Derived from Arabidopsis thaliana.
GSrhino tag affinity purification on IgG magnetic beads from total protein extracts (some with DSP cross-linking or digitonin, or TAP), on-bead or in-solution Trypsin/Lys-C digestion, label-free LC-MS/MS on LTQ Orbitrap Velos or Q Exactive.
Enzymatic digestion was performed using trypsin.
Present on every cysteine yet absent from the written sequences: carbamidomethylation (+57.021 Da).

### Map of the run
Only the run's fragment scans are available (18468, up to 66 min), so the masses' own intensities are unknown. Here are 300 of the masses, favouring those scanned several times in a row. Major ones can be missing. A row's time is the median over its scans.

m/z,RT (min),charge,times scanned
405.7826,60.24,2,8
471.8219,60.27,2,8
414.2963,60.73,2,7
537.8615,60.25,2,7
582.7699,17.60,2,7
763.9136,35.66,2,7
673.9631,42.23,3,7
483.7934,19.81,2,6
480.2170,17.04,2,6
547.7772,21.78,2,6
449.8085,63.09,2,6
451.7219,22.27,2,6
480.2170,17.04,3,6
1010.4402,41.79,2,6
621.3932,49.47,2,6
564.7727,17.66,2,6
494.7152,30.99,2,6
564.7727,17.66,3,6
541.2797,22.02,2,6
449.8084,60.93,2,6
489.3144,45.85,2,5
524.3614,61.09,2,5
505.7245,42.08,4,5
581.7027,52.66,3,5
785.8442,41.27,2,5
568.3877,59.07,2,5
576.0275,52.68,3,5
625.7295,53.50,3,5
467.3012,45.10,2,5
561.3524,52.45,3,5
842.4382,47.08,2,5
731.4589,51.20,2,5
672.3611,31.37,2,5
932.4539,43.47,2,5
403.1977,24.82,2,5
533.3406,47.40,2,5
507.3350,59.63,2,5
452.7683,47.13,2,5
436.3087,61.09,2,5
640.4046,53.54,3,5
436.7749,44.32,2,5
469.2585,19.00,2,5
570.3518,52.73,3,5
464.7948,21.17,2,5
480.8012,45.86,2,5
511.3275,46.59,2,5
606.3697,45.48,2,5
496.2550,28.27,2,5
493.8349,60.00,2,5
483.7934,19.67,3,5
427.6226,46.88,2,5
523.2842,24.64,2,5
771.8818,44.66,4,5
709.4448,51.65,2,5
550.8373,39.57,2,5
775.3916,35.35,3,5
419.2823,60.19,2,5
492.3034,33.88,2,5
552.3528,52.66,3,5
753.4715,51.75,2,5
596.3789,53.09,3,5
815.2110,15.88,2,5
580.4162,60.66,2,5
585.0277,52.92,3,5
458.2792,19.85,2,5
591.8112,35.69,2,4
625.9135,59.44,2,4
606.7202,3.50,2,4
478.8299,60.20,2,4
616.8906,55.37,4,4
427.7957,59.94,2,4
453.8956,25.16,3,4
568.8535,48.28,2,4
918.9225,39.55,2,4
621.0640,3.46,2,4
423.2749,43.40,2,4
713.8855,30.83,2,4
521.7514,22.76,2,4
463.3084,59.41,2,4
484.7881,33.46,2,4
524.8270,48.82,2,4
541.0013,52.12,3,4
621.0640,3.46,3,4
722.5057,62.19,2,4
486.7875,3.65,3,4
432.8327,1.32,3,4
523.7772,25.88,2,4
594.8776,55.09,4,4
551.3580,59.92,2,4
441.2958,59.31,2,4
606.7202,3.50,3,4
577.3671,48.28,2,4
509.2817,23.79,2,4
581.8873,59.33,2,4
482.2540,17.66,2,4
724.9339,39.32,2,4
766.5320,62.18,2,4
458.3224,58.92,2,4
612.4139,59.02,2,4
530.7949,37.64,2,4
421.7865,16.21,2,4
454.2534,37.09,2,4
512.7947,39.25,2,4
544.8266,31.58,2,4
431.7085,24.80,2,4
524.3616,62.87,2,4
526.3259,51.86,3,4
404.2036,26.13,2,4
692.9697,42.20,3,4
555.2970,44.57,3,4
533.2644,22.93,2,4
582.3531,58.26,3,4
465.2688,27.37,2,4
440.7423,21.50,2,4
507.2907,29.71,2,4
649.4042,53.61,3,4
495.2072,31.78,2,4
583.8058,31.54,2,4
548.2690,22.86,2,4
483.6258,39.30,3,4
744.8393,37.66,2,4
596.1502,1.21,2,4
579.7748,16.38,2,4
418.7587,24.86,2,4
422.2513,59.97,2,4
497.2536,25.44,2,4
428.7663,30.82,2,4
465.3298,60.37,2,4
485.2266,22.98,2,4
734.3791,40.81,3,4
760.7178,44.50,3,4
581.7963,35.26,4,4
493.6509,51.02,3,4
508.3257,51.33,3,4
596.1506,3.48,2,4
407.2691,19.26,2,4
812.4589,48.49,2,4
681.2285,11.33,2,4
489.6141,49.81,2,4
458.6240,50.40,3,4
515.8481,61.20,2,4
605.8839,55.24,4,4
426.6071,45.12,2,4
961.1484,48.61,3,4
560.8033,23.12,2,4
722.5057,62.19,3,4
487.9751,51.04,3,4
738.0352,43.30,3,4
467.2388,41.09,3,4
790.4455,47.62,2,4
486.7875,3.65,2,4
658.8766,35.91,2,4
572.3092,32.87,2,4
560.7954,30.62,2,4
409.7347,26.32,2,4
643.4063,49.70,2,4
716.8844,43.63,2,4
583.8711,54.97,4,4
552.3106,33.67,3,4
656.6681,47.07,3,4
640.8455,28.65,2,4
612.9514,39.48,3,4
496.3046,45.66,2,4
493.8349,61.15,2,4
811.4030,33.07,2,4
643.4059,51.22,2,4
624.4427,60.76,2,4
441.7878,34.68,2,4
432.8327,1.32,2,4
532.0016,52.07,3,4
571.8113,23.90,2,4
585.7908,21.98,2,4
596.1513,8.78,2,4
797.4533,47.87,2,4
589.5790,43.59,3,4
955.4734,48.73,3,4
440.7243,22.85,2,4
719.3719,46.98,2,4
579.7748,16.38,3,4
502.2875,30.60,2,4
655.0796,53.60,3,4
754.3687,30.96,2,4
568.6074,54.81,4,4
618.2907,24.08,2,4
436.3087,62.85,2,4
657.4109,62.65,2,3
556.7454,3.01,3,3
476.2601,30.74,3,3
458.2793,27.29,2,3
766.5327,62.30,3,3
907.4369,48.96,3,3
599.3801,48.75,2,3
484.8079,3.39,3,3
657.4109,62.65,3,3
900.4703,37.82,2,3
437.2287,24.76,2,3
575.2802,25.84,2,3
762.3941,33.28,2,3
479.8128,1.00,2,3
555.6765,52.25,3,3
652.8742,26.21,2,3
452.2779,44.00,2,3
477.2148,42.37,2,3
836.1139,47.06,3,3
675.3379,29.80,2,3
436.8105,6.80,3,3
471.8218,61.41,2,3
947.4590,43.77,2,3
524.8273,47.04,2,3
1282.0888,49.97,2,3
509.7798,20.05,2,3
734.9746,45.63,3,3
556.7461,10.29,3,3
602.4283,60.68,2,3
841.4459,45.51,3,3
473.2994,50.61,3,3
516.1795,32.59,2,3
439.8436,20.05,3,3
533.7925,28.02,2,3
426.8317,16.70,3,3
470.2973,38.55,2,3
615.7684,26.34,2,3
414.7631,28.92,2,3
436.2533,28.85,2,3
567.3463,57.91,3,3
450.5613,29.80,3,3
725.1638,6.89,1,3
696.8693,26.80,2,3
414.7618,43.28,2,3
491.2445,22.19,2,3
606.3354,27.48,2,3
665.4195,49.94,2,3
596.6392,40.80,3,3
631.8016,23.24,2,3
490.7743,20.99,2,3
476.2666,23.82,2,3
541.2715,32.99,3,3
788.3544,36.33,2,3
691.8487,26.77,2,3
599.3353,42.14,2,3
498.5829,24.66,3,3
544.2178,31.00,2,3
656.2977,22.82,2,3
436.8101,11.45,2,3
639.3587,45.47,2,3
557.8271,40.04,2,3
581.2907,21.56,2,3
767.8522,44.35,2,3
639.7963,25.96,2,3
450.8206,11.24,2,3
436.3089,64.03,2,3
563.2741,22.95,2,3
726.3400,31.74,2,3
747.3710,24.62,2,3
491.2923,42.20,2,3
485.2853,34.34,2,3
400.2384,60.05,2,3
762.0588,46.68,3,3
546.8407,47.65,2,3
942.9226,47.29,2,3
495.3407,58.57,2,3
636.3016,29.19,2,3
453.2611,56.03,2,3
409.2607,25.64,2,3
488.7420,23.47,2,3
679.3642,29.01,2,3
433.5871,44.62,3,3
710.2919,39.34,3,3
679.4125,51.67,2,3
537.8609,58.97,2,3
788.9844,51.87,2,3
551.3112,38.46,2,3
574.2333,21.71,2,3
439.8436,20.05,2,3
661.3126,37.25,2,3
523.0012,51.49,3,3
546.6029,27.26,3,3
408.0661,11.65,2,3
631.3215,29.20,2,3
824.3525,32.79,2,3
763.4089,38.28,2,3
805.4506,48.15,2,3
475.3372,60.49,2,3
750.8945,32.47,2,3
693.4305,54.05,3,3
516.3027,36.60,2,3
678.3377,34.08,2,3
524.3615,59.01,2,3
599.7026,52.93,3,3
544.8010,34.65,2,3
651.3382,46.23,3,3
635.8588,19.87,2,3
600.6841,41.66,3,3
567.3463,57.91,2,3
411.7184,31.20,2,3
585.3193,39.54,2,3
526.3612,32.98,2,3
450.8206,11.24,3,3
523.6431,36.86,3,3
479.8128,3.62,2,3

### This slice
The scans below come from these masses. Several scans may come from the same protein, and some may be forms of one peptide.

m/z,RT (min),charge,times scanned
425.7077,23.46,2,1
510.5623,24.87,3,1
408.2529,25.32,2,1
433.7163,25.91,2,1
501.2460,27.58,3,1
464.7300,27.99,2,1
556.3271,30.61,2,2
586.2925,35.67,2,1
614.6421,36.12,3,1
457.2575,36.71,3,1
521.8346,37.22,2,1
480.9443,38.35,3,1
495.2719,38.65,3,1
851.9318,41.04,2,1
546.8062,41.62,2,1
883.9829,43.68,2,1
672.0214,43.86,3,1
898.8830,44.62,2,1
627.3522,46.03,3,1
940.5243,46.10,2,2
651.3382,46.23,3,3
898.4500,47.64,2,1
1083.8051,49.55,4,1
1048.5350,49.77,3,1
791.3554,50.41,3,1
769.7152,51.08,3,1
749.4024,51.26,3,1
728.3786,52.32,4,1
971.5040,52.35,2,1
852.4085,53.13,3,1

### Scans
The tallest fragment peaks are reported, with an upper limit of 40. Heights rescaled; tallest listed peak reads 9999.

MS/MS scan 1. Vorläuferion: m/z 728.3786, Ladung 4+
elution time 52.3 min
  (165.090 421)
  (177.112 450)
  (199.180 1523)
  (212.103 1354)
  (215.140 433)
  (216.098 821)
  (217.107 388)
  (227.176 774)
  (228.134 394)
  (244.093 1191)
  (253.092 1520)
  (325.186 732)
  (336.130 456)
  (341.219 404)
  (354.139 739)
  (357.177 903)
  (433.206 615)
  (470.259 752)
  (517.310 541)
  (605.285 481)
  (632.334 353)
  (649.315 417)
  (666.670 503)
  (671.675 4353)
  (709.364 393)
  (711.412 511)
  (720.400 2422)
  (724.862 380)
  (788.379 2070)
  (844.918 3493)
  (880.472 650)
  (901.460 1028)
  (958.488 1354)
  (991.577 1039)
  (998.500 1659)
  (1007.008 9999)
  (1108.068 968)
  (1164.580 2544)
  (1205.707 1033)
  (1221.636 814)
Assignment: ILNEIDSLPNILEEIAKEDEDKQNK
Estimated probability: 99%
Source protein: Ribosome biogenesis protein NOP53 (At2g40430, O22892)
Peak annotations:
199.180  a2+
212.103  int(PN)
216.098  int(NE-CO)
227.176  b2+
228.134  int(LN)
244.093  int(NE)
325.186  int(LPN)
341.219  b3+
357.177  int(LNE)
470.259  b4+
517.310  y4+
632.334  y5+
671.675  y17+++
709.364  y18+++
788.379  y13++
844.918  y14++
880.472  b8-H2O+
901.460  y15++
958.488  y16++
998.500  y17-NH3++
1007.008  y17++
1164.580  y20++

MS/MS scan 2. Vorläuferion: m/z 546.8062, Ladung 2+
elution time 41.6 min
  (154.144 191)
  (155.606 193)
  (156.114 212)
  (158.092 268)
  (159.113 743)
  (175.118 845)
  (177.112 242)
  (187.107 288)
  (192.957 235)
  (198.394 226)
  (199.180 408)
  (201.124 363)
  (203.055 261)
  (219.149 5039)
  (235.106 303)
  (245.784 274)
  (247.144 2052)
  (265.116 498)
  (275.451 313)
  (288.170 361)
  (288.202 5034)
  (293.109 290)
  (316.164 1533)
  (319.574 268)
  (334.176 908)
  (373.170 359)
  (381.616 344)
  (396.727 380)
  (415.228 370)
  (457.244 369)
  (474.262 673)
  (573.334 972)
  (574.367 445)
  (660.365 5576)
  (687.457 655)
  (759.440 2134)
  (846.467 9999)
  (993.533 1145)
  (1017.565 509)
Assignment: VFSVSVADLR
Estimated probability: 99%
Source protein: SAM domain-containing protein (AN1_LOCUS25114, A0A654G969)
Peak annotations:
158.092  y1-NH3+
159.113  int(SV-CO)
175.118  y1+
187.107  int(SV)
219.149  a2+
235.106  int(FS)
247.144  b2+
288.202  y2+
316.164  b3-H2O+
334.176  b3+
373.170  int(SVAD)
457.244  y4-NH3+
474.262  y4+
573.334  y5+
660.365  y6+
759.440  y7+
846.467  y8+
993.533  y9+

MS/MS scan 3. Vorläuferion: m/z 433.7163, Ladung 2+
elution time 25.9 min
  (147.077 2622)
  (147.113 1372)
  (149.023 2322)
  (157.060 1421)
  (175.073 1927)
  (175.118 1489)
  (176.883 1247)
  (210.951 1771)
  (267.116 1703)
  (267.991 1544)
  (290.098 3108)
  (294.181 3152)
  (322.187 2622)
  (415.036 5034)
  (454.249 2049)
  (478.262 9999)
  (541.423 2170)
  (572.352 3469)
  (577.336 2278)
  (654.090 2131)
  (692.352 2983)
Assignment: SSDVPSFK
Estimated probability: 99%
Source protein: hypothetical protein (AT9943_LOCUS22506, A0A7G2FNG5)
Peak annotations:
147.077  a2+
147.113  y1+
157.060  b2-H2O+
175.073  b2+
290.098  b3+
294.181  y2+
478.262  y4+
577.336  y5+
692.352  y6+

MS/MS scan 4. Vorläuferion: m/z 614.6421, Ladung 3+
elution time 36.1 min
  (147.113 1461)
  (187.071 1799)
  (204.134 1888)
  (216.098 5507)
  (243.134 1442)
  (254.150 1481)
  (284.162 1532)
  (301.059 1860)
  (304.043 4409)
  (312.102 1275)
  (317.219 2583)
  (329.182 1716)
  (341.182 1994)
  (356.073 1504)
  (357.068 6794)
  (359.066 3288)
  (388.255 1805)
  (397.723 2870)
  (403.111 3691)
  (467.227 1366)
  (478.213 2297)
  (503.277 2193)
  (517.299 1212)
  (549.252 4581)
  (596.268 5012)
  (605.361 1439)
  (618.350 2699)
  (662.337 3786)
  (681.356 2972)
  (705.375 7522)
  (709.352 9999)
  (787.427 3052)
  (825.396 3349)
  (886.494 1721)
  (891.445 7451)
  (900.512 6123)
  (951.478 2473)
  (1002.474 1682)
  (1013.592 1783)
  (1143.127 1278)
Assignment: ITDHELIEGESTEALGK
Estimated probability: 99%
Source protein: Uncharacterized protein (AXX17_At1g17580, A0A178WL35)
Peak annotations:
147.113  y1+
204.134  y2+
317.219  y3+
388.255  y4+
467.227  b4+
517.299  y5+
596.268  b5+
618.350  y6+
681.356  a6+
705.375  y7+
709.352  b6+
891.445  y9+
951.478  b8+
1002.474  y10-H2O+

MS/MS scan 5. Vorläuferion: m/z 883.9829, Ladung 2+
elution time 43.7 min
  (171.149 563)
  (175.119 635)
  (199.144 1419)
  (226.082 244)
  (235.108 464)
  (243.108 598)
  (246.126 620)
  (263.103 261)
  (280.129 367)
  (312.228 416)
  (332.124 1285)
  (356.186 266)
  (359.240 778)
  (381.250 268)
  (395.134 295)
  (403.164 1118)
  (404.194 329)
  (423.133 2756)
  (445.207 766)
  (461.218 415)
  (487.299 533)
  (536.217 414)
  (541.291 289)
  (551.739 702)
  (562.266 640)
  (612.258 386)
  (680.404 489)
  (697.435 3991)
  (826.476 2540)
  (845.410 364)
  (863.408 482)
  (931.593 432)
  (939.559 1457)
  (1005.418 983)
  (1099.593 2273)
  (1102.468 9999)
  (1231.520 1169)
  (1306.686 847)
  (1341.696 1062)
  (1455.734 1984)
Assignment: VVINQNCIEPLQALR
Estimated probability: 99%
Source protein: DEAD-box ATP-dependent RNA helicase 13 (RH13, Q93Y39)
Peak annotations:
171.149  a2+
175.119  y1+
199.144  b2+
243.108  int(NQ)
312.228  b3+
359.240  y3+
403.164  int(CIE)
487.299  y4+
541.291  y9-H2O++
680.404  y6-NH3+
697.435  y6+
826.476  y7+
939.559  y8+
1099.593  y9+
1341.696  y11+
1455.734  y12+

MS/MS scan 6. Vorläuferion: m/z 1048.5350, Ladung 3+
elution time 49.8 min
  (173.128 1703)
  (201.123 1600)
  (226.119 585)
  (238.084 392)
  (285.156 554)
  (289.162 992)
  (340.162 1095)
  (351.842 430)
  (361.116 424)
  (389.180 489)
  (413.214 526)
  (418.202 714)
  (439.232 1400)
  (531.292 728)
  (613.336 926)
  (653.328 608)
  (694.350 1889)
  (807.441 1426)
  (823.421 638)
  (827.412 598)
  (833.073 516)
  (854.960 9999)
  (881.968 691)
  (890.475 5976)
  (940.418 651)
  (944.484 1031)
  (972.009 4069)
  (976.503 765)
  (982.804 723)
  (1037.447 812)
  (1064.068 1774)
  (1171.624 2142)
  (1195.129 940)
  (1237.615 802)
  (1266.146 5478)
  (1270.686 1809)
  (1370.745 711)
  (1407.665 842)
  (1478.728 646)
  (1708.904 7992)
Assignment: SLLGNQGSMELAYAPQNVVLNHLYIENR
Estimated probability: 99%
Source protein: SNF1-related protein kinase regulatory subunit beta-3 (KINB3, Q9ZUU8)
Peak annotations:
173.128  a2+
201.123  b2+
226.119  int(PQ)
285.156  int(LGN)
289.162  y2+
340.162  int(PQN)
413.214  int(LGNQ)
418.202  y3+
439.232  int(PQNV)
531.292  y4+
613.336  b6+
653.328  b7-NH3+
694.350  y5+
807.441  y6+
854.960  y14++
881.968  y15-NH3++
890.475  y15++
944.484  y7+
972.009  y16++
1064.068  y18++
1171.624  y9+
1237.615  y21++
1266.146  y22++
1270.686  y10+
1708.904  y14+

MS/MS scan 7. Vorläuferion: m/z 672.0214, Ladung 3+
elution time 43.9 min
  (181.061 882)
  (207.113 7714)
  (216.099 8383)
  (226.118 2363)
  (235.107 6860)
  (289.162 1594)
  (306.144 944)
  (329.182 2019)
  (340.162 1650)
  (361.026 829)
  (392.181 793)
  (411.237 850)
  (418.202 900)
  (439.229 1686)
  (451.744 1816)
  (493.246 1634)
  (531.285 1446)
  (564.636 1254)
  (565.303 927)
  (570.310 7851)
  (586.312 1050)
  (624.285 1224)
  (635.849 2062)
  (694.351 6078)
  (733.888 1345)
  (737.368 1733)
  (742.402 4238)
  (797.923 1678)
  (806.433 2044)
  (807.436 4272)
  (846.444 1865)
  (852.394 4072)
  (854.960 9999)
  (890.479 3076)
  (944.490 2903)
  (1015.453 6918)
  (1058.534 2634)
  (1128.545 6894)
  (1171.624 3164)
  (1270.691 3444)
Compared with scan 6, the neutral mass is about 1129.54 Da lighter. The peaks in common include scan 6's y4+, y5+, y6+, y7+, y9+, y10+, y14++ and y15++.
Assignment: AYAPQNVVLNHLYIENR
Estimated probability: 99%
Source protein: SNF1-related protein kinase regulatory subunit beta-3 (KINB3, Q9ZUU8)
Peak annotations:
207.113  a2+
226.118  int(PQ)
235.107  b2+
289.162  y2+
306.144  b3+
340.162  int(PQN)
418.202  y3+
439.229  int(PQNV)
531.285  y4+
570.310  y14+++
586.312  y9++
635.849  y10++
694.351  y5+
797.923  y13-NH3++
806.433  y13++
807.436  y6+
846.444  y14-NH3++
854.960  y14++
890.479  y15++
944.490  y7+
1058.534  y8+
1171.624  y9+
1270.691  y10+

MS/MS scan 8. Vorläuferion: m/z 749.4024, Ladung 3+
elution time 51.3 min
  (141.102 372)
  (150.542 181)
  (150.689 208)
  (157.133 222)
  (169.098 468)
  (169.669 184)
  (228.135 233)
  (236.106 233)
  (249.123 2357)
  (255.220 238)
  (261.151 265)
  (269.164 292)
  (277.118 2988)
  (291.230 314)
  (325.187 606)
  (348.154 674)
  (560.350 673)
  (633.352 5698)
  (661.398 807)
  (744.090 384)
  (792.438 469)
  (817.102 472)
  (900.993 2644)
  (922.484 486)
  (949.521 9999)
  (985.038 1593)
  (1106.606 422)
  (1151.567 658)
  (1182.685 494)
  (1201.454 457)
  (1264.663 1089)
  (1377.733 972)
Assignment: FEAPPVQVLLTEEMTGSLRK at M+1
Estimated probability: 90%
Source protein: Ribosome biogenesis protein NOP53 (At2g40430, O22892)
Peak annotations:
141.102  int(AP-CO)
169.098  int(AP)
228.135  int(VQ)
249.123  a2+
277.118  b2+
325.187  int(PVQ)
348.154  b3+
560.350  y5+
633.352  y17+++
661.398  y6+
792.438  y7+
900.993  y16++
949.521  y17++
985.038  y18++
1151.567  y10+
1264.663  y11+
1377.733  y12+

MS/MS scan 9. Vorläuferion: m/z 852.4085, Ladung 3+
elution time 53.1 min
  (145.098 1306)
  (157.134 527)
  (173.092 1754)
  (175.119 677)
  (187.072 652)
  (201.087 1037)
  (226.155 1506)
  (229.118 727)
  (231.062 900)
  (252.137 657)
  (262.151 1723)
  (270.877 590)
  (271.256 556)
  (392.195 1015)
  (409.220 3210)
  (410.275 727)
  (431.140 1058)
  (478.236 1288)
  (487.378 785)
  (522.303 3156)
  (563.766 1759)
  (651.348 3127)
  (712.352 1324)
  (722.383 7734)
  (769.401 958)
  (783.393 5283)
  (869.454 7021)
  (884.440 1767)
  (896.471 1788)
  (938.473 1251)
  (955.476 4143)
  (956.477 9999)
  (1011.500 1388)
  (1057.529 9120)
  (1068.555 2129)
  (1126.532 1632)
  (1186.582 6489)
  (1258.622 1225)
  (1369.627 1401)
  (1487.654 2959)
Assignment: ATPKEELDAIDDAETSFAEIFSR
Estimated probability: 99%
Source protein: Leucine-rich repeat (LRR) family protein (At5g22320, A0A5S9Y680)
Peak annotations:
145.098  a2+
173.092  b2+
175.119  y1+
187.072  int(DA)
201.087  int(AE)
226.155  int(PK)
229.118  int(LD)
231.062  int(DD)
252.137  b3-H2O+
262.151  y2+
392.195  y3-NH3+
409.220  y3+
431.140  int(DDAE)
478.236  b9++
522.303  y4+
651.348  y5+
712.352  int(PKEELD)
722.383  y6+
769.401  b7+
869.454  y7+
884.440  b8+
938.473  y8-H2O+
955.476  b9+
956.477  y8+
1057.529  y9+
1068.555  b10+
1186.582  y10+
1369.627  b13+
1487.654  y13+

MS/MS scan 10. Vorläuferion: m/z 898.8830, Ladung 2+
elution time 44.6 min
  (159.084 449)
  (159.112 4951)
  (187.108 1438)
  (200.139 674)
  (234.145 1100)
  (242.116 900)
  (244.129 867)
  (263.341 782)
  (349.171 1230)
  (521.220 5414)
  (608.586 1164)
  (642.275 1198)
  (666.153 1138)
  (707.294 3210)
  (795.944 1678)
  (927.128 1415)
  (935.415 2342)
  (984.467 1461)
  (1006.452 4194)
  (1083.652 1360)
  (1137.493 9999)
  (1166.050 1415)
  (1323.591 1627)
Assignment: SVGDDSVMADLWGDDSK
Estimated probability: 99%
Source protein: Ribosome biogenesis protein NOP53 (At2g40430, O22892)
Peak annotations:
159.112  a2+
187.108  b2+
234.145  y2+
244.129  b3+
349.171  y3+
521.220  y5+
642.275  b7-H2O+
707.294  y6+
935.415  y8+
1006.452  y9+
1137.493  y10+
1323.591  y12+

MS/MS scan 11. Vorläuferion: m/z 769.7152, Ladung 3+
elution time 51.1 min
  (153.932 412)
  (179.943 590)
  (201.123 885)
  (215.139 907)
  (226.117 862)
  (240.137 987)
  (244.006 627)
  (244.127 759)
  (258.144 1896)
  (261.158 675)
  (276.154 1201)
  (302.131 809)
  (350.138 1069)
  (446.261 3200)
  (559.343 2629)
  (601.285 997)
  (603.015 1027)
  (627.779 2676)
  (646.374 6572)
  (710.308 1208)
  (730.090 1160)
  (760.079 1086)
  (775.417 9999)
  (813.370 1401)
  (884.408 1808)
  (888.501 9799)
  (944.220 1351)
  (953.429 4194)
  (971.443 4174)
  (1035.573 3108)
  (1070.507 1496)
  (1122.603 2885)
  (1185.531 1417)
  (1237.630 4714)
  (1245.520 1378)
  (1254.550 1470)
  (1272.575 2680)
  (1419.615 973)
Assignment: KDPQQTDASVDSFLESLGLEK
Estimated probability: 99%
Source protein: SAM domain-containing protein (AN1_LOCUS25114, A0A654G969)
Peak annotations:
201.123  int(SL)
226.117  b2-H2O+
244.127  b2+
258.144  y2-H2O+
261.158  int(FL)
276.154  y2+
302.131  int(SVD)
446.261  y4+
559.343  y5+
627.779  b12-H2O++
646.374  y6+
775.417  y7+
813.370  b7+
884.408  b8+
888.501  y8+
953.429  b9-H2O+
971.443  b9+
1035.573  y9+
1070.507  b10+
1122.603  y10+
1185.531  b11+
1237.630  y11+
1254.550  b12-H2O+
1272.575  b12+
1419.615  b13+

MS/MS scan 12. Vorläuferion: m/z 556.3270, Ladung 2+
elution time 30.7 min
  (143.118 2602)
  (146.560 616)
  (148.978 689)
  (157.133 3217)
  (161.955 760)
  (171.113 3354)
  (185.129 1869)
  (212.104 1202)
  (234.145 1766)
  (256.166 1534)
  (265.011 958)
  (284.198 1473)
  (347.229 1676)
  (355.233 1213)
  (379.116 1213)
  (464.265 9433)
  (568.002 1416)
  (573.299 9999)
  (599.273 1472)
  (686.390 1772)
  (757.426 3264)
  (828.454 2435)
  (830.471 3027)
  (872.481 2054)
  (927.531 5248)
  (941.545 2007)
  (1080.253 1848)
Assignment: AVLAAIPNSQK
Estimated probability: 99%
Source protein: Mediator of RNA polymerase II transcription subunit 30 (MED30, Q9FMV4)
Peak annotations:
143.118  a2+
157.133  int(LA-CO)
171.113  b2+
185.129  int(LA)
212.104  int(PN)
256.166  int(LAA)
284.198  b3+
355.233  b4+
573.299  y5+
686.390  y6+
757.426  y7+
828.454  y8+
941.545  y9+

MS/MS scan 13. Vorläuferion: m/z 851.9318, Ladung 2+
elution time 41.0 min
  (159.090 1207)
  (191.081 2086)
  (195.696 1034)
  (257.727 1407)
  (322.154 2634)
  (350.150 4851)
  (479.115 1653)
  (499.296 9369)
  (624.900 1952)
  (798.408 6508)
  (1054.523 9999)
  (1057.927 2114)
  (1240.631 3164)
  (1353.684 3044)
Assignment: YWLSVGAQPSDPVQR
Estimated probability: 90%
Source protein: Small ribosomal subunit protein bS16m/bS16c (RPS16-2, Q9LTS6)
Peak annotations:
159.090  imm. W
322.154  a2+
350.150  b2+
499.296  y4+
798.408  y7+
1054.523  y10+
1240.631  y12+

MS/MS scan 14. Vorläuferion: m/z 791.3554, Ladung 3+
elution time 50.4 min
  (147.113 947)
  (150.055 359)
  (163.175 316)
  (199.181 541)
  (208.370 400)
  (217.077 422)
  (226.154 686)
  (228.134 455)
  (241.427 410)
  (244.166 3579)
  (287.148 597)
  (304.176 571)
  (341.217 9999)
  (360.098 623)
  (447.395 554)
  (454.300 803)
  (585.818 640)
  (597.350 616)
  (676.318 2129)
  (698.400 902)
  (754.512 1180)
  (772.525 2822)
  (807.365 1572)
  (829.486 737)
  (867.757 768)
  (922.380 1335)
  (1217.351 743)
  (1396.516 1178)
Assignment: FRWGEMDEDDDFDFLLPPK
Estimated probability: 99%
Source protein: Eukaryotic translation initiation factor 3 subunit G (Q9C5Y9)
Peak annotations:
147.113  y1+
226.154  y2-H2O+
244.166  y2+
287.148  b2-NH3+
304.176  b2+
341.217  y3+
454.300  y4+
676.318  b5+
807.365  b6+
829.486  y7+
922.380  b7+
1396.516  b11+

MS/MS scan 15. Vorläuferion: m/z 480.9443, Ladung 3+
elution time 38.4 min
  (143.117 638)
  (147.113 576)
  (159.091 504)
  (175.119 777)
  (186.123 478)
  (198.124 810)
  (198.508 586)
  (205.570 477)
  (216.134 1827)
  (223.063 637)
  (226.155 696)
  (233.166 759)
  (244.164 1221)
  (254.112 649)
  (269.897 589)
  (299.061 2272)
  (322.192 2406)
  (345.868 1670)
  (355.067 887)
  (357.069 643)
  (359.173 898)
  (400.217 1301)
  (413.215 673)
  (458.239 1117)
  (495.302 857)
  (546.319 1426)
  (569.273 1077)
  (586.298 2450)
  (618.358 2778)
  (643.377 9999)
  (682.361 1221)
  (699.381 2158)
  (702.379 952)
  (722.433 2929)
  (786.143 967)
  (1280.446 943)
Assignment: NPFVQLVPSSKPK
Estimated probability: 99%
Source protein: Ribosome biogenesis protein NOP53 (At2g40430, O22892)
Peak annotations:
147.113  y1+
198.124  int(SK-H2O)
216.134  int(SK)
226.155  y2-H2O+
244.164  y2+
322.192  y6++
359.173  b3+
400.217  int(PSSK)
458.239  b4+
546.319  y5+
569.273  b5-NH3+
586.298  b5+
643.377  y6+
682.361  b6-NH3+
699.381  b6+

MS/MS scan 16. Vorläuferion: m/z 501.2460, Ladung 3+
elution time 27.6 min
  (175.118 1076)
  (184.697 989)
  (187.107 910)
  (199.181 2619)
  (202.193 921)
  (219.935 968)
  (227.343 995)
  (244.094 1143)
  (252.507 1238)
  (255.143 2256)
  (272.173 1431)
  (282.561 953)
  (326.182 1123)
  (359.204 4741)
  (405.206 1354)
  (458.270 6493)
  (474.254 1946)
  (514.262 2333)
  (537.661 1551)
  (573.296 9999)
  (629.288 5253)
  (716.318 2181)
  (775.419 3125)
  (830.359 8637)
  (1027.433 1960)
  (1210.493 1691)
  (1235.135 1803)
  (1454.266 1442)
Assignment: RDELDSNVDVSPR
Estimated probability: 99%
Source protein: hypothetical protein (AT9943_LOCUS22506, A0A7G2FNG5)
Peak annotations:
175.118  y1+
187.107  int(VS)
255.143  y2-NH3+
272.173  y2+
359.204  y3+
458.270  y4+
514.262  b4+
573.296  y5+
629.288  b5+
716.318  b6+
830.359  b7+
1027.433  b9-NH3+

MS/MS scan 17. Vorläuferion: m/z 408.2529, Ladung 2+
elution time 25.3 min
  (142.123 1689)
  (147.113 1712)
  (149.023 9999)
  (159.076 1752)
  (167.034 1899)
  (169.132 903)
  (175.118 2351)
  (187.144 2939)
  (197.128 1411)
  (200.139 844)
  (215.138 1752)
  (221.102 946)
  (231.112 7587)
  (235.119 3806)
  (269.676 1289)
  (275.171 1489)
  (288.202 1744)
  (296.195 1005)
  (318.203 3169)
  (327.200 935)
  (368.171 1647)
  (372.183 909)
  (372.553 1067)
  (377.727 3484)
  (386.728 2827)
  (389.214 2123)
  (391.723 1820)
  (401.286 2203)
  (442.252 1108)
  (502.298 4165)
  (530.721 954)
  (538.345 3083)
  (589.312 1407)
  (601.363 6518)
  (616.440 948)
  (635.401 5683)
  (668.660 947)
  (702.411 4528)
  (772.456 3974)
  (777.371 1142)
Assignment: LTVLNAGK
Estimated probability: 99%
Source protein: Leucine-rich repeat (LRR) family protein (At5g22320, A0A5S9Y680)
Peak annotations:
147.113  y1+
187.144  a2+
197.128  b2-H2O+
215.138  b2+
275.171  y3+
296.195  b3-H2O+
327.200  int(VLN)
372.183  y4-NH3+
389.214  y4+
502.298  y5+
601.363  y6+
702.411  y7+

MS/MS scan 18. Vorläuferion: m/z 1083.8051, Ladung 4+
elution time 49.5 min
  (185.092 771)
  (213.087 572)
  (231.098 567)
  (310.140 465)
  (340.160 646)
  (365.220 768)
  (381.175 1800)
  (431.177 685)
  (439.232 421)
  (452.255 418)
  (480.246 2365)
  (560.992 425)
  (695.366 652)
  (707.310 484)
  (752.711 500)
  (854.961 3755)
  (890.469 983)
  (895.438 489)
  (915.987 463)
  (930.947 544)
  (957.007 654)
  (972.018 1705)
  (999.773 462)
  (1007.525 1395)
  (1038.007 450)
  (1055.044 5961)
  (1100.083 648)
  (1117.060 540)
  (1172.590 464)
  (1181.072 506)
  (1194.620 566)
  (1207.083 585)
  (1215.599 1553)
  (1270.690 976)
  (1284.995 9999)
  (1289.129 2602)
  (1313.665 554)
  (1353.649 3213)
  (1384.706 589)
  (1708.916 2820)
Relative to scan 6, the neutral mass is about 1188.61 Da heavier. Recurring here: that scan's y10+, y14+, y14++, y15++ and y16++.
Assignment: DPPAVPPHLQHSLLGNQGSMELAYAPQNVVLNHLYIENR
Estimated probability: 90%
Source protein: SNF1-related protein kinase regulatory subunit beta-3 (KINB3, Q9ZUU8)
Peak annotations:
185.092  a2+
213.087  b2+
310.140  b3+
340.160  int(PQN)
365.220  int(PPAV)
381.175  b4+
439.232  int(PQNV)
480.246  b5+
695.366  b13++
854.961  y14++
890.469  y15++
972.018  y16++
1007.525  y17++
1055.044  y38++++
1172.590  b11-NH3+
1270.690  y10+
1284.995  y34+++
1708.916  y14+

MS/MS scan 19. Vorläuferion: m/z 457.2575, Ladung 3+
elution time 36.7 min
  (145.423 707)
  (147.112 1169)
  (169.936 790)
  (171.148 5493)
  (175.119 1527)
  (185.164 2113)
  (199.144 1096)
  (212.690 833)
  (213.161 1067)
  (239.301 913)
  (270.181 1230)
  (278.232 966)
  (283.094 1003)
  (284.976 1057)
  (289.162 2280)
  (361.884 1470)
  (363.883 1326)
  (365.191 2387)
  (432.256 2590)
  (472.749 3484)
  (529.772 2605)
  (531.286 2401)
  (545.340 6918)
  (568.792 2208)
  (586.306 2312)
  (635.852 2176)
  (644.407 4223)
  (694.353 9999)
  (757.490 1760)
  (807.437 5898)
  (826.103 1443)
Relative to scan 7, this peptide measures about 644.29 Da lighter. The peaks in common include that scan's y2+, y4+, y5+, y6+ and y10++.
Assignment: VVLNHLYIENR
Estimated probability: 99%
Source protein: SNF1-related protein kinase regulatory subunit beta-3 (KINB3, Q9ZUU8)
Peak annotations:
171.148  a2+
175.119  y1+
185.164  int(VL-CO)
199.144  b2+
213.161  int(VL)
289.162  y2+
365.191  int(LNH)
472.749  y7++
529.772  y8++
531.286  y4+
635.852  y10++
694.353  y5+
807.437  y6+

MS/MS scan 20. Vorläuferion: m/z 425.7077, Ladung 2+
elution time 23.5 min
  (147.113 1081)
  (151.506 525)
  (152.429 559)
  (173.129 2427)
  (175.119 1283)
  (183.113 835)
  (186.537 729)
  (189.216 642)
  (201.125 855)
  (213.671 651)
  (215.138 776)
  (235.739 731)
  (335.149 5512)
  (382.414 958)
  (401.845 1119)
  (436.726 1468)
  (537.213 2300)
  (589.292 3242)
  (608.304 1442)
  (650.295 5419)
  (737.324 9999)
Assignment: ISLSDCR
Estimated probability: 99%
Source protein: Leucine-rich repeat (LRR) family protein (At5g22320, A0A5S9Y680)
Peak annotations:
173.129  a2+
175.119  y1+
183.113  b2-H2O+
201.125  b2+
335.149  y2+
537.213  y4+
650.295  y5+
737.324  y6+

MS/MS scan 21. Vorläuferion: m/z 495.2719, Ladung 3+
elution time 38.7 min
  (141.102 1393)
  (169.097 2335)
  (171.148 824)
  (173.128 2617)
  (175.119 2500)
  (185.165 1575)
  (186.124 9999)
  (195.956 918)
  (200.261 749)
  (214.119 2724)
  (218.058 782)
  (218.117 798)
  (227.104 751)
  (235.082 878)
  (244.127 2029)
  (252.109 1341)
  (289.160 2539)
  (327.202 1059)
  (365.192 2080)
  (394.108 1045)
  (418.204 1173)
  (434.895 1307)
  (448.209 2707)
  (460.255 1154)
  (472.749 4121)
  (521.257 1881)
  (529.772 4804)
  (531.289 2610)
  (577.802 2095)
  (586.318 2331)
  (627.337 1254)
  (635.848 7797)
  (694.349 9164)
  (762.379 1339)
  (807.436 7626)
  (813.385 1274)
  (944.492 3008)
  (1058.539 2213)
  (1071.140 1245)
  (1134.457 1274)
Compared with scan 19, the neutral mass is about 114.04 Da heavier. The peaks in common include that scan's y1+, y2+, y4+, y5+, y6+, y7++, y8++ and y10++.
Assignment: NVVLNHLYIENR
Estimated probability: 99%
Source protein: SNF1-related protein kinase regulatory subunit beta-3 (KINB3, Q9ZUU8)
Peak annotations:
175.119  y1+
186.124  a2+
214.119  b2+
252.109  int(NH)
289.160  y2+
327.202  int(VLN)
365.192  int(LNH)
418.204  y3+
472.749  y7++
521.257  y8-NH3++
529.772  y8++
531.289  y4+
577.802  y9-NH3++
586.318  y9++
627.337  y10-NH3++
635.848  y10++
694.349  y5+
807.436  y6+
944.492  y7+
1058.539  y8+

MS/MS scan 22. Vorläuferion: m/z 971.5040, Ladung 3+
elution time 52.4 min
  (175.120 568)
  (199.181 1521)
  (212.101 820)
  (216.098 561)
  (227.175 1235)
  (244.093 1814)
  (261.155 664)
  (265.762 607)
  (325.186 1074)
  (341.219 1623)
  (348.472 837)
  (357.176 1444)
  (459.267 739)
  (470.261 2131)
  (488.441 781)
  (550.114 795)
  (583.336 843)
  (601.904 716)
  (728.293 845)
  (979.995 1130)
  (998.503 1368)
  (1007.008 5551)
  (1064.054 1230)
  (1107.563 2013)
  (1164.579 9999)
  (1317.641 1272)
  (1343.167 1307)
Assignment: ILNEIDSLPNILEEIAKEDEDKQNK at M+2
Estimated probability: 90%
Source protein: Ribosome biogenesis protein NOP53 (At2g40430, O22892)
Peak annotations:
199.181  a2+
212.101  int(PN)
216.098  int(NE-CO)
227.175  b2+
244.093  int(NE)
261.155  y2+
325.186  int(LPN)
341.219  b3+
357.176  int(LNE)
470.261  b4+
583.336  b5+
998.503  y17-NH3++
1007.008  y17++
1164.579  y20++
1317.641  y11+

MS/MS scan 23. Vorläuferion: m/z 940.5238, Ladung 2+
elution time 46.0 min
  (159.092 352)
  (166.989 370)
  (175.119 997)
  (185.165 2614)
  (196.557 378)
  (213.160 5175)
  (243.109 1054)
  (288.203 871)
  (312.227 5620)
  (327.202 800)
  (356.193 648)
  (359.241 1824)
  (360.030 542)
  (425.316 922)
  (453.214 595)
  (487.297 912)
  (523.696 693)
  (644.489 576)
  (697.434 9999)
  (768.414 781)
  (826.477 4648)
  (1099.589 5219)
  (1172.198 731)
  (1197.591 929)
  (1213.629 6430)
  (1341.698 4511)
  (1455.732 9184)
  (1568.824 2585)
Compared with scan 5, the neutral mass is about 113.08 Da heavier. Shared peaks include scan 5's y1+, y3+, y4+, y6+, y7+, y9+, y11+ and y12+. Moved by the same mass: scan 5's b2+ to 312.227 (b3+ here), b3+ to 425.316 (b4+ here).
Assignment: LVVINQNCIEPLQALR
Estimated probability: 99%
Source protein: DEAD-box ATP-dependent RNA helicase 13 (RH13, Q93Y39)
Peak annotations:
175.119  y1+
185.165  a2+
213.160  b2+
243.109  int(NQ)
288.203  y2+
312.227  b3+
327.202  int(VIN)
356.193  int(INQ)
359.241  y3+
425.316  b4+
487.297  y4+
697.434  y6+
826.477  y7+
1099.589  y9+
1213.629  y10+
1341.698  y11+
1455.732  y12+
1568.824  y13+

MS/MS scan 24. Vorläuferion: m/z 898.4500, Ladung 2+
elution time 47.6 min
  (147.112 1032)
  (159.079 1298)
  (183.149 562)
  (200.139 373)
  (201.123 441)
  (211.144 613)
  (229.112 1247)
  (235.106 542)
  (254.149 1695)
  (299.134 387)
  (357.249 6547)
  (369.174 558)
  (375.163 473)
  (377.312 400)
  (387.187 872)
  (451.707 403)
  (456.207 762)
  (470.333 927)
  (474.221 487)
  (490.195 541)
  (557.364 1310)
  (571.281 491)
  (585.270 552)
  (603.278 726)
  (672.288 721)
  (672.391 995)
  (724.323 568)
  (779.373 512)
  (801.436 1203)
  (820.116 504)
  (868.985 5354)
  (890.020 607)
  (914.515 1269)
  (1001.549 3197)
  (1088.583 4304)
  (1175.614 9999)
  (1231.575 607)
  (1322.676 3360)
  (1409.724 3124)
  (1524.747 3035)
Assignment: GTLDSFSSSLEDSLPIK
Estimated probability: 99%
Source protein: Protein OXIDATIVE STRESS 3 LIKE 6 (O3L6, Q945P6)
Peak annotations:
147.112  y1+
159.079  b2+
183.149  int(LP-CO)
201.123  int(SL)
211.144  int(LP)
235.106  int(SF)
254.149  b3-H2O+
357.249  y3+
369.174  b4-H2O+
387.187  b4+
456.207  b5-H2O+
470.333  y4+
474.221  b5+
557.364  y5+
603.278  b6-H2O+
672.391  y6+
801.436  y7+
914.515  y8+
1001.549  y9+
1088.583  y10+
1175.614  y11+
1322.676  y12+
1409.724  y13+
1524.747  y14+

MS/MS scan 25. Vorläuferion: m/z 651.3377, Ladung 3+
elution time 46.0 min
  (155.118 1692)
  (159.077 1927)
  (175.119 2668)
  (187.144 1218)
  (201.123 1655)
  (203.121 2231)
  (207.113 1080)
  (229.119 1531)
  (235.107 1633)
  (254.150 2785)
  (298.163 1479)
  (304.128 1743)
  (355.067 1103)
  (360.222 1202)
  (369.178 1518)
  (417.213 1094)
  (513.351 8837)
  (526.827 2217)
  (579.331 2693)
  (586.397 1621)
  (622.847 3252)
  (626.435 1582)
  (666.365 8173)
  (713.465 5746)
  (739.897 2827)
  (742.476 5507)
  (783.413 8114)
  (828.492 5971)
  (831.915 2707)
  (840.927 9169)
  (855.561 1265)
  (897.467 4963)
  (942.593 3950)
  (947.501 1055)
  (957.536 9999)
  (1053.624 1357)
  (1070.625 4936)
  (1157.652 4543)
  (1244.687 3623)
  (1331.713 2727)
Against scan 24, the neutral mass is about 156.11 Da heavier. Recurring here: scan 24's b2+. Shifted by that mass: that scan's y3+ to 513.351 (y4+ here), y4+ to 626.435 (y5+ here), y5+ to 713.465 (y6+ here), y6+ to 828.492 (y7+ here), y7+ to 957.536 (y8+ here).
Assignment: GTLDSFSSSLEDSLPIKR
Estimated probability: 99%
Source protein: Protein OXIDATIVE STRESS 3 LIKE 6 (O3L6, Q945P6)
Peak annotations:
159.077  b2+
175.119  y1+
201.123  int(SL)
207.113  int(SF-CO)
229.119  int(LD)
235.107  int(SF)
254.150  b3-H2O+
369.178  b4-H2O+
513.351  y4+
579.331  y10++
622.847  y11++
626.435  y5+
666.365  y12++
713.465  y6+
739.897  y13++
783.413  y14++
828.492  y7+
831.915  y15-H2O++
840.927  y15++
897.467  y16++
957.536  y8+
1070.625  y9+
1157.652  y10+
1244.687  y11+
1331.713  y12+

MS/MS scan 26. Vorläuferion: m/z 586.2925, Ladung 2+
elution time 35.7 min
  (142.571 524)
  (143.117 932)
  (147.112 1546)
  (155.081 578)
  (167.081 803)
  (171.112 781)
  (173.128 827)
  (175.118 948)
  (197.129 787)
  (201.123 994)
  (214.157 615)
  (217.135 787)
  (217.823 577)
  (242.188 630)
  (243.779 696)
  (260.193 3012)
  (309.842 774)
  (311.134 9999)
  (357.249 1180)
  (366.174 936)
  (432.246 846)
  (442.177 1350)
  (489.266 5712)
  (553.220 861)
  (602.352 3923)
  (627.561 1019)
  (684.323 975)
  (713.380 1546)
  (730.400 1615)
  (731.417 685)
Assignment: (pyro)-QAQMQIGGDIK
Estimated probability: 99%
Source protein: DEAD-box ATP-dependent RNA helicase 13 (RH13, Q93Y39)
Peak annotations:
143.117  int(IG-CO)
147.112  y1+
155.081  a2+
171.112  int(IG)
242.188  y2-H2O+
260.193  y2+
311.134  b3+
432.246  y4+
442.177  b4+
489.266  y5+
602.352  y6+
713.380  y7-NH3+
730.400  y7+

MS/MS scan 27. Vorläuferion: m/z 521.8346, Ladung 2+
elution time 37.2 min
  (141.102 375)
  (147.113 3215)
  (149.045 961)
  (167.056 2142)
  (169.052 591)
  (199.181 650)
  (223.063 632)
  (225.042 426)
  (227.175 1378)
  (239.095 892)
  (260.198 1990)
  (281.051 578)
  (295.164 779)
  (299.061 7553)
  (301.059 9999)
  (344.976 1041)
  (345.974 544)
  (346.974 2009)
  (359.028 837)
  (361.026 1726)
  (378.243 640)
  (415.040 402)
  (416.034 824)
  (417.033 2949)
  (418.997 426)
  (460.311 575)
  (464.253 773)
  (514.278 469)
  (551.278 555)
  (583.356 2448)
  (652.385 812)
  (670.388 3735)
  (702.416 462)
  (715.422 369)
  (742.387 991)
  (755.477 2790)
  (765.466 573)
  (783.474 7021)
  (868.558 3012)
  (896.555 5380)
Assignment: VLRVDSILK
Estimated probability: 75%
Source protein: Ribosome biogenesis protein NOP53 (At2g40430, O22892), if the peptide is right
Peak annotations:
147.113  y1+
260.198  y2+
460.311  y4+
583.356  b5+
670.388  b6+
755.477  a7+
765.466  b7-H2O+
783.474  b7+
868.558  a8+
896.555  b8+

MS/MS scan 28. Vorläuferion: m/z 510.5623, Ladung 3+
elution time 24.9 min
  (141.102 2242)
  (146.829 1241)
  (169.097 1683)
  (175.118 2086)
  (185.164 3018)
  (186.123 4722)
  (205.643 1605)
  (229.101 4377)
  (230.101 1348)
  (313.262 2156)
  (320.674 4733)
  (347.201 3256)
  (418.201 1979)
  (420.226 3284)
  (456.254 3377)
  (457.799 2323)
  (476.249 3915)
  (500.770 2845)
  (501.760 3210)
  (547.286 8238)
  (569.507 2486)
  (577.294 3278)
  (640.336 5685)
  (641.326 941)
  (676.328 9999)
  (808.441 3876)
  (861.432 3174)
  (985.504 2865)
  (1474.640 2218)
Assignment: FKGCETMEAETAR
Estimated probability: 90%
Source protein: Trihelix transcription factor GT-3b (GT-3B, O80450)
Peak annotations:
175.118  y1+
347.201  y3+
476.249  y4+
547.286  y5+
676.328  y6+

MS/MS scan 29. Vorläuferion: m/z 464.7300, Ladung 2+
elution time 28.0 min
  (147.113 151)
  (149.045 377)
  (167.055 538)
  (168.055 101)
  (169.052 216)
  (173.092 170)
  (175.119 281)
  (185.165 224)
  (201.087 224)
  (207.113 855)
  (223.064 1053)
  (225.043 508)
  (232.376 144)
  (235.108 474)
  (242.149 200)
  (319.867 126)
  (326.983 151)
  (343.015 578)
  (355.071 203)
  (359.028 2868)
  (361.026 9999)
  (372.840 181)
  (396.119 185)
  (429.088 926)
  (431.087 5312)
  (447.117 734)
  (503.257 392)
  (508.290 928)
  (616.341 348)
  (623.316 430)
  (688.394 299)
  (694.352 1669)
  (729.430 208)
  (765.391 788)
Assignment: YAADGYLR
Estimated probability: 99%
Source protein: DEAD-box ATP-dependent RNA helicase 13 (RH13, Q93Y39)
Peak annotations:
175.119  y1+
207.113  a2+
235.108  b2+
508.290  y4+
623.316  y5+
694.352  y6+
765.391  y7+

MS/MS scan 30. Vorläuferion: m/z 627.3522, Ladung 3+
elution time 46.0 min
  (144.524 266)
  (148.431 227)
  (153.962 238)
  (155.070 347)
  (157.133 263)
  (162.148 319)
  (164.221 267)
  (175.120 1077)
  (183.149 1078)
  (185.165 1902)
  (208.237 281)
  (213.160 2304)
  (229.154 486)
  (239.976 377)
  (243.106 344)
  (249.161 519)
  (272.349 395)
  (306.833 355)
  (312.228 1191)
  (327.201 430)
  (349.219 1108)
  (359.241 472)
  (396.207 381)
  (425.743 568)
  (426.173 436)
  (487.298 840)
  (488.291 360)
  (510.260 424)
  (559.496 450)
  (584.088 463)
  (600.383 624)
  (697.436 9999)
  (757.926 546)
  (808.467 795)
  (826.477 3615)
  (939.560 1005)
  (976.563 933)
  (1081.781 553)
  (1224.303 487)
Same neutral mass as scan 23, at another charge and at about the same time. Recurring here: that scan's b2+, b3+, y1+, y3+, y4+, y6+ and y7+.
Assignment: LVVINQNCIEPLQALR
Estimated probability: 99%
Source protein: DEAD-box ATP-dependent RNA helicase 13 (RH13, Q93Y39)
Peak annotations:
175.120  y1+
185.165  a2+
213.160  b2+
312.228  b3+
327.201  int(VIN)
349.219  y6++
359.241  y3+
487.298  y4+
600.383  y5+
697.436  y6+
808.467  y7-H2O+
826.477  y7+
939.560  y8+

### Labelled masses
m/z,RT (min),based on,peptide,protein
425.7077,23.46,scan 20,ISLSDCR,Leucine-rich repeat (LRR) family protein (A0A5S9Y680)
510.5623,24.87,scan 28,FKGCETMEAETAR,GT-3B
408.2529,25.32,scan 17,LTVLNAGK,Leucine-rich repeat (LRR) family protein (A0A5S9Y680)
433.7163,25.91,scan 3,SSDVPSFK,hypothetical protein (A0A7G2FNG5)
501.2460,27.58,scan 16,RDELDSNVDVSPR,hypothetical protein (A0A7G2FNG5)
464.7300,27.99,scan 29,YAADGYLR,RH13
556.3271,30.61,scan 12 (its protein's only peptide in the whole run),AVLAAIPNSQK,MED30 (rests on one peptide)
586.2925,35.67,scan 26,(pyro)-QAQMQIGGDIK,RH13
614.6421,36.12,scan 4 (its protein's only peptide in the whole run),ITDHELIEGESTEALGK,Uncharacterized protein (A0A178WL35) (rests on one peptide)
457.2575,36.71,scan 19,VVLNHLYIENR,KINB3
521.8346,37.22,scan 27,VLRVDSILK (uncertain),"At2g40430, if the peptide is right"
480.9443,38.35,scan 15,NPFVQLVPSSKPK,At2g40430
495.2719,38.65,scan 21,NVVLNHLYIENR,KINB3
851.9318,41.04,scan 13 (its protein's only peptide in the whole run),YWLSVGAQPSDPVQR,RPS16-2 (rests on one peptide)
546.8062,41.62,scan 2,VFSVSVADLR,SAM domain-containing protein (A0A654G969)
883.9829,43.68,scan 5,VVINQNCIEPLQALR,RH13
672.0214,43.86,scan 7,AYAPQNVVLNHLYIENR,KINB3
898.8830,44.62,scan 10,SVGDDSVMADLWGDDSK,At2g40430
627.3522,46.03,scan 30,LVVINQNCIEPLQALR,RH13
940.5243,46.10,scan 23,LVVINQNCIEPLQALR,RH13
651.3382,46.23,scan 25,GTLDSFSSSLEDSLPIKR,O3L6
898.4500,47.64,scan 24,GTLDSFSSSLEDSLPIK,O3L6
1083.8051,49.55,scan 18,DPPAVPPHLQHSLLGNQGSMELAYAPQNVVLNHLYIENR,KINB3
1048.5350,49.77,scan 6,SLLGNQGSMELAYAPQNVVLNHLYIENR,KINB3
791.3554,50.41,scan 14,FRWGEMDEDDDFDFLLPPK,Eukaryotic translation initiation factor 3 subunit G (Q9C5Y9)
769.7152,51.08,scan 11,KDPQQTDASVDSFLESLGLEK,SAM domain-containing protein (A0A654G969)
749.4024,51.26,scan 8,FEAPPVQVLLTEEMTGSLRK at M+1,At2g40430
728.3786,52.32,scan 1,ILNEIDSLPNILEEIAKEDEDKQNK,At2g40430
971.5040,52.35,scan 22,ILNEIDSLPNILEEIAKEDEDKQNK at M+2,At2g40430
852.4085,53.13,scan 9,ATPKEELDAIDDAETSFAEIFSR,Leucine-rich repeat (LRR) family protein (A0A5S9Y680)

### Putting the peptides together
- Scans 1, 8, 10, 15 and 22: 4 peptides of Ribosome biogenesis protein NOP53 (At2g40430, O22892). These scans cover residues 81-93, 114-130, 345-369 and 393-412 of its 442 residues. Scan 27 may belong here too.
- Scans 2 and 11: 2 peptides of SAM domain-containing protein (AN1_LOCUS25114, A0A654G969). These scans cover residues 88-97 and 141-161 of its 206 residues.
- Scans 3 and 16: 2 peptides of hypothetical protein (AT9943_LOCUS22506, A0A7G2FNG5). These scans cover residues 117-129 and 131-138 of its 540 residues.
- Scans 5, 23, 26, 29 and 30: 4 peptides of DEAD-box ATP-dependent RNA helicase 13 (RH13, Q93Y39). These scans cover residues 274-281, 746-756 and 760-775 of its 826 residues.
- Scans 6, 7, 18, 19 and 21: 5 peptides of SNF1-related protein kinase regulatory subunit beta-3 (KINB3, Q9ZUU8). These scans cover residues 40-78 of its 114 residues.
- Scans 9, 17 and 20: 3 peptides of Leucine-rich repeat (LRR) family protein (At5g22320, A0A5S9Y680). These scans cover residues 87-94, 157-163 and 364-386 of its 452 residues.
- Scans 24 and 25: 2 peptides of Protein OXIDATIVE STRESS 3 LIKE 6 (O3L6, Q945P6). These scans cover residues 92-109 of its 245 residues.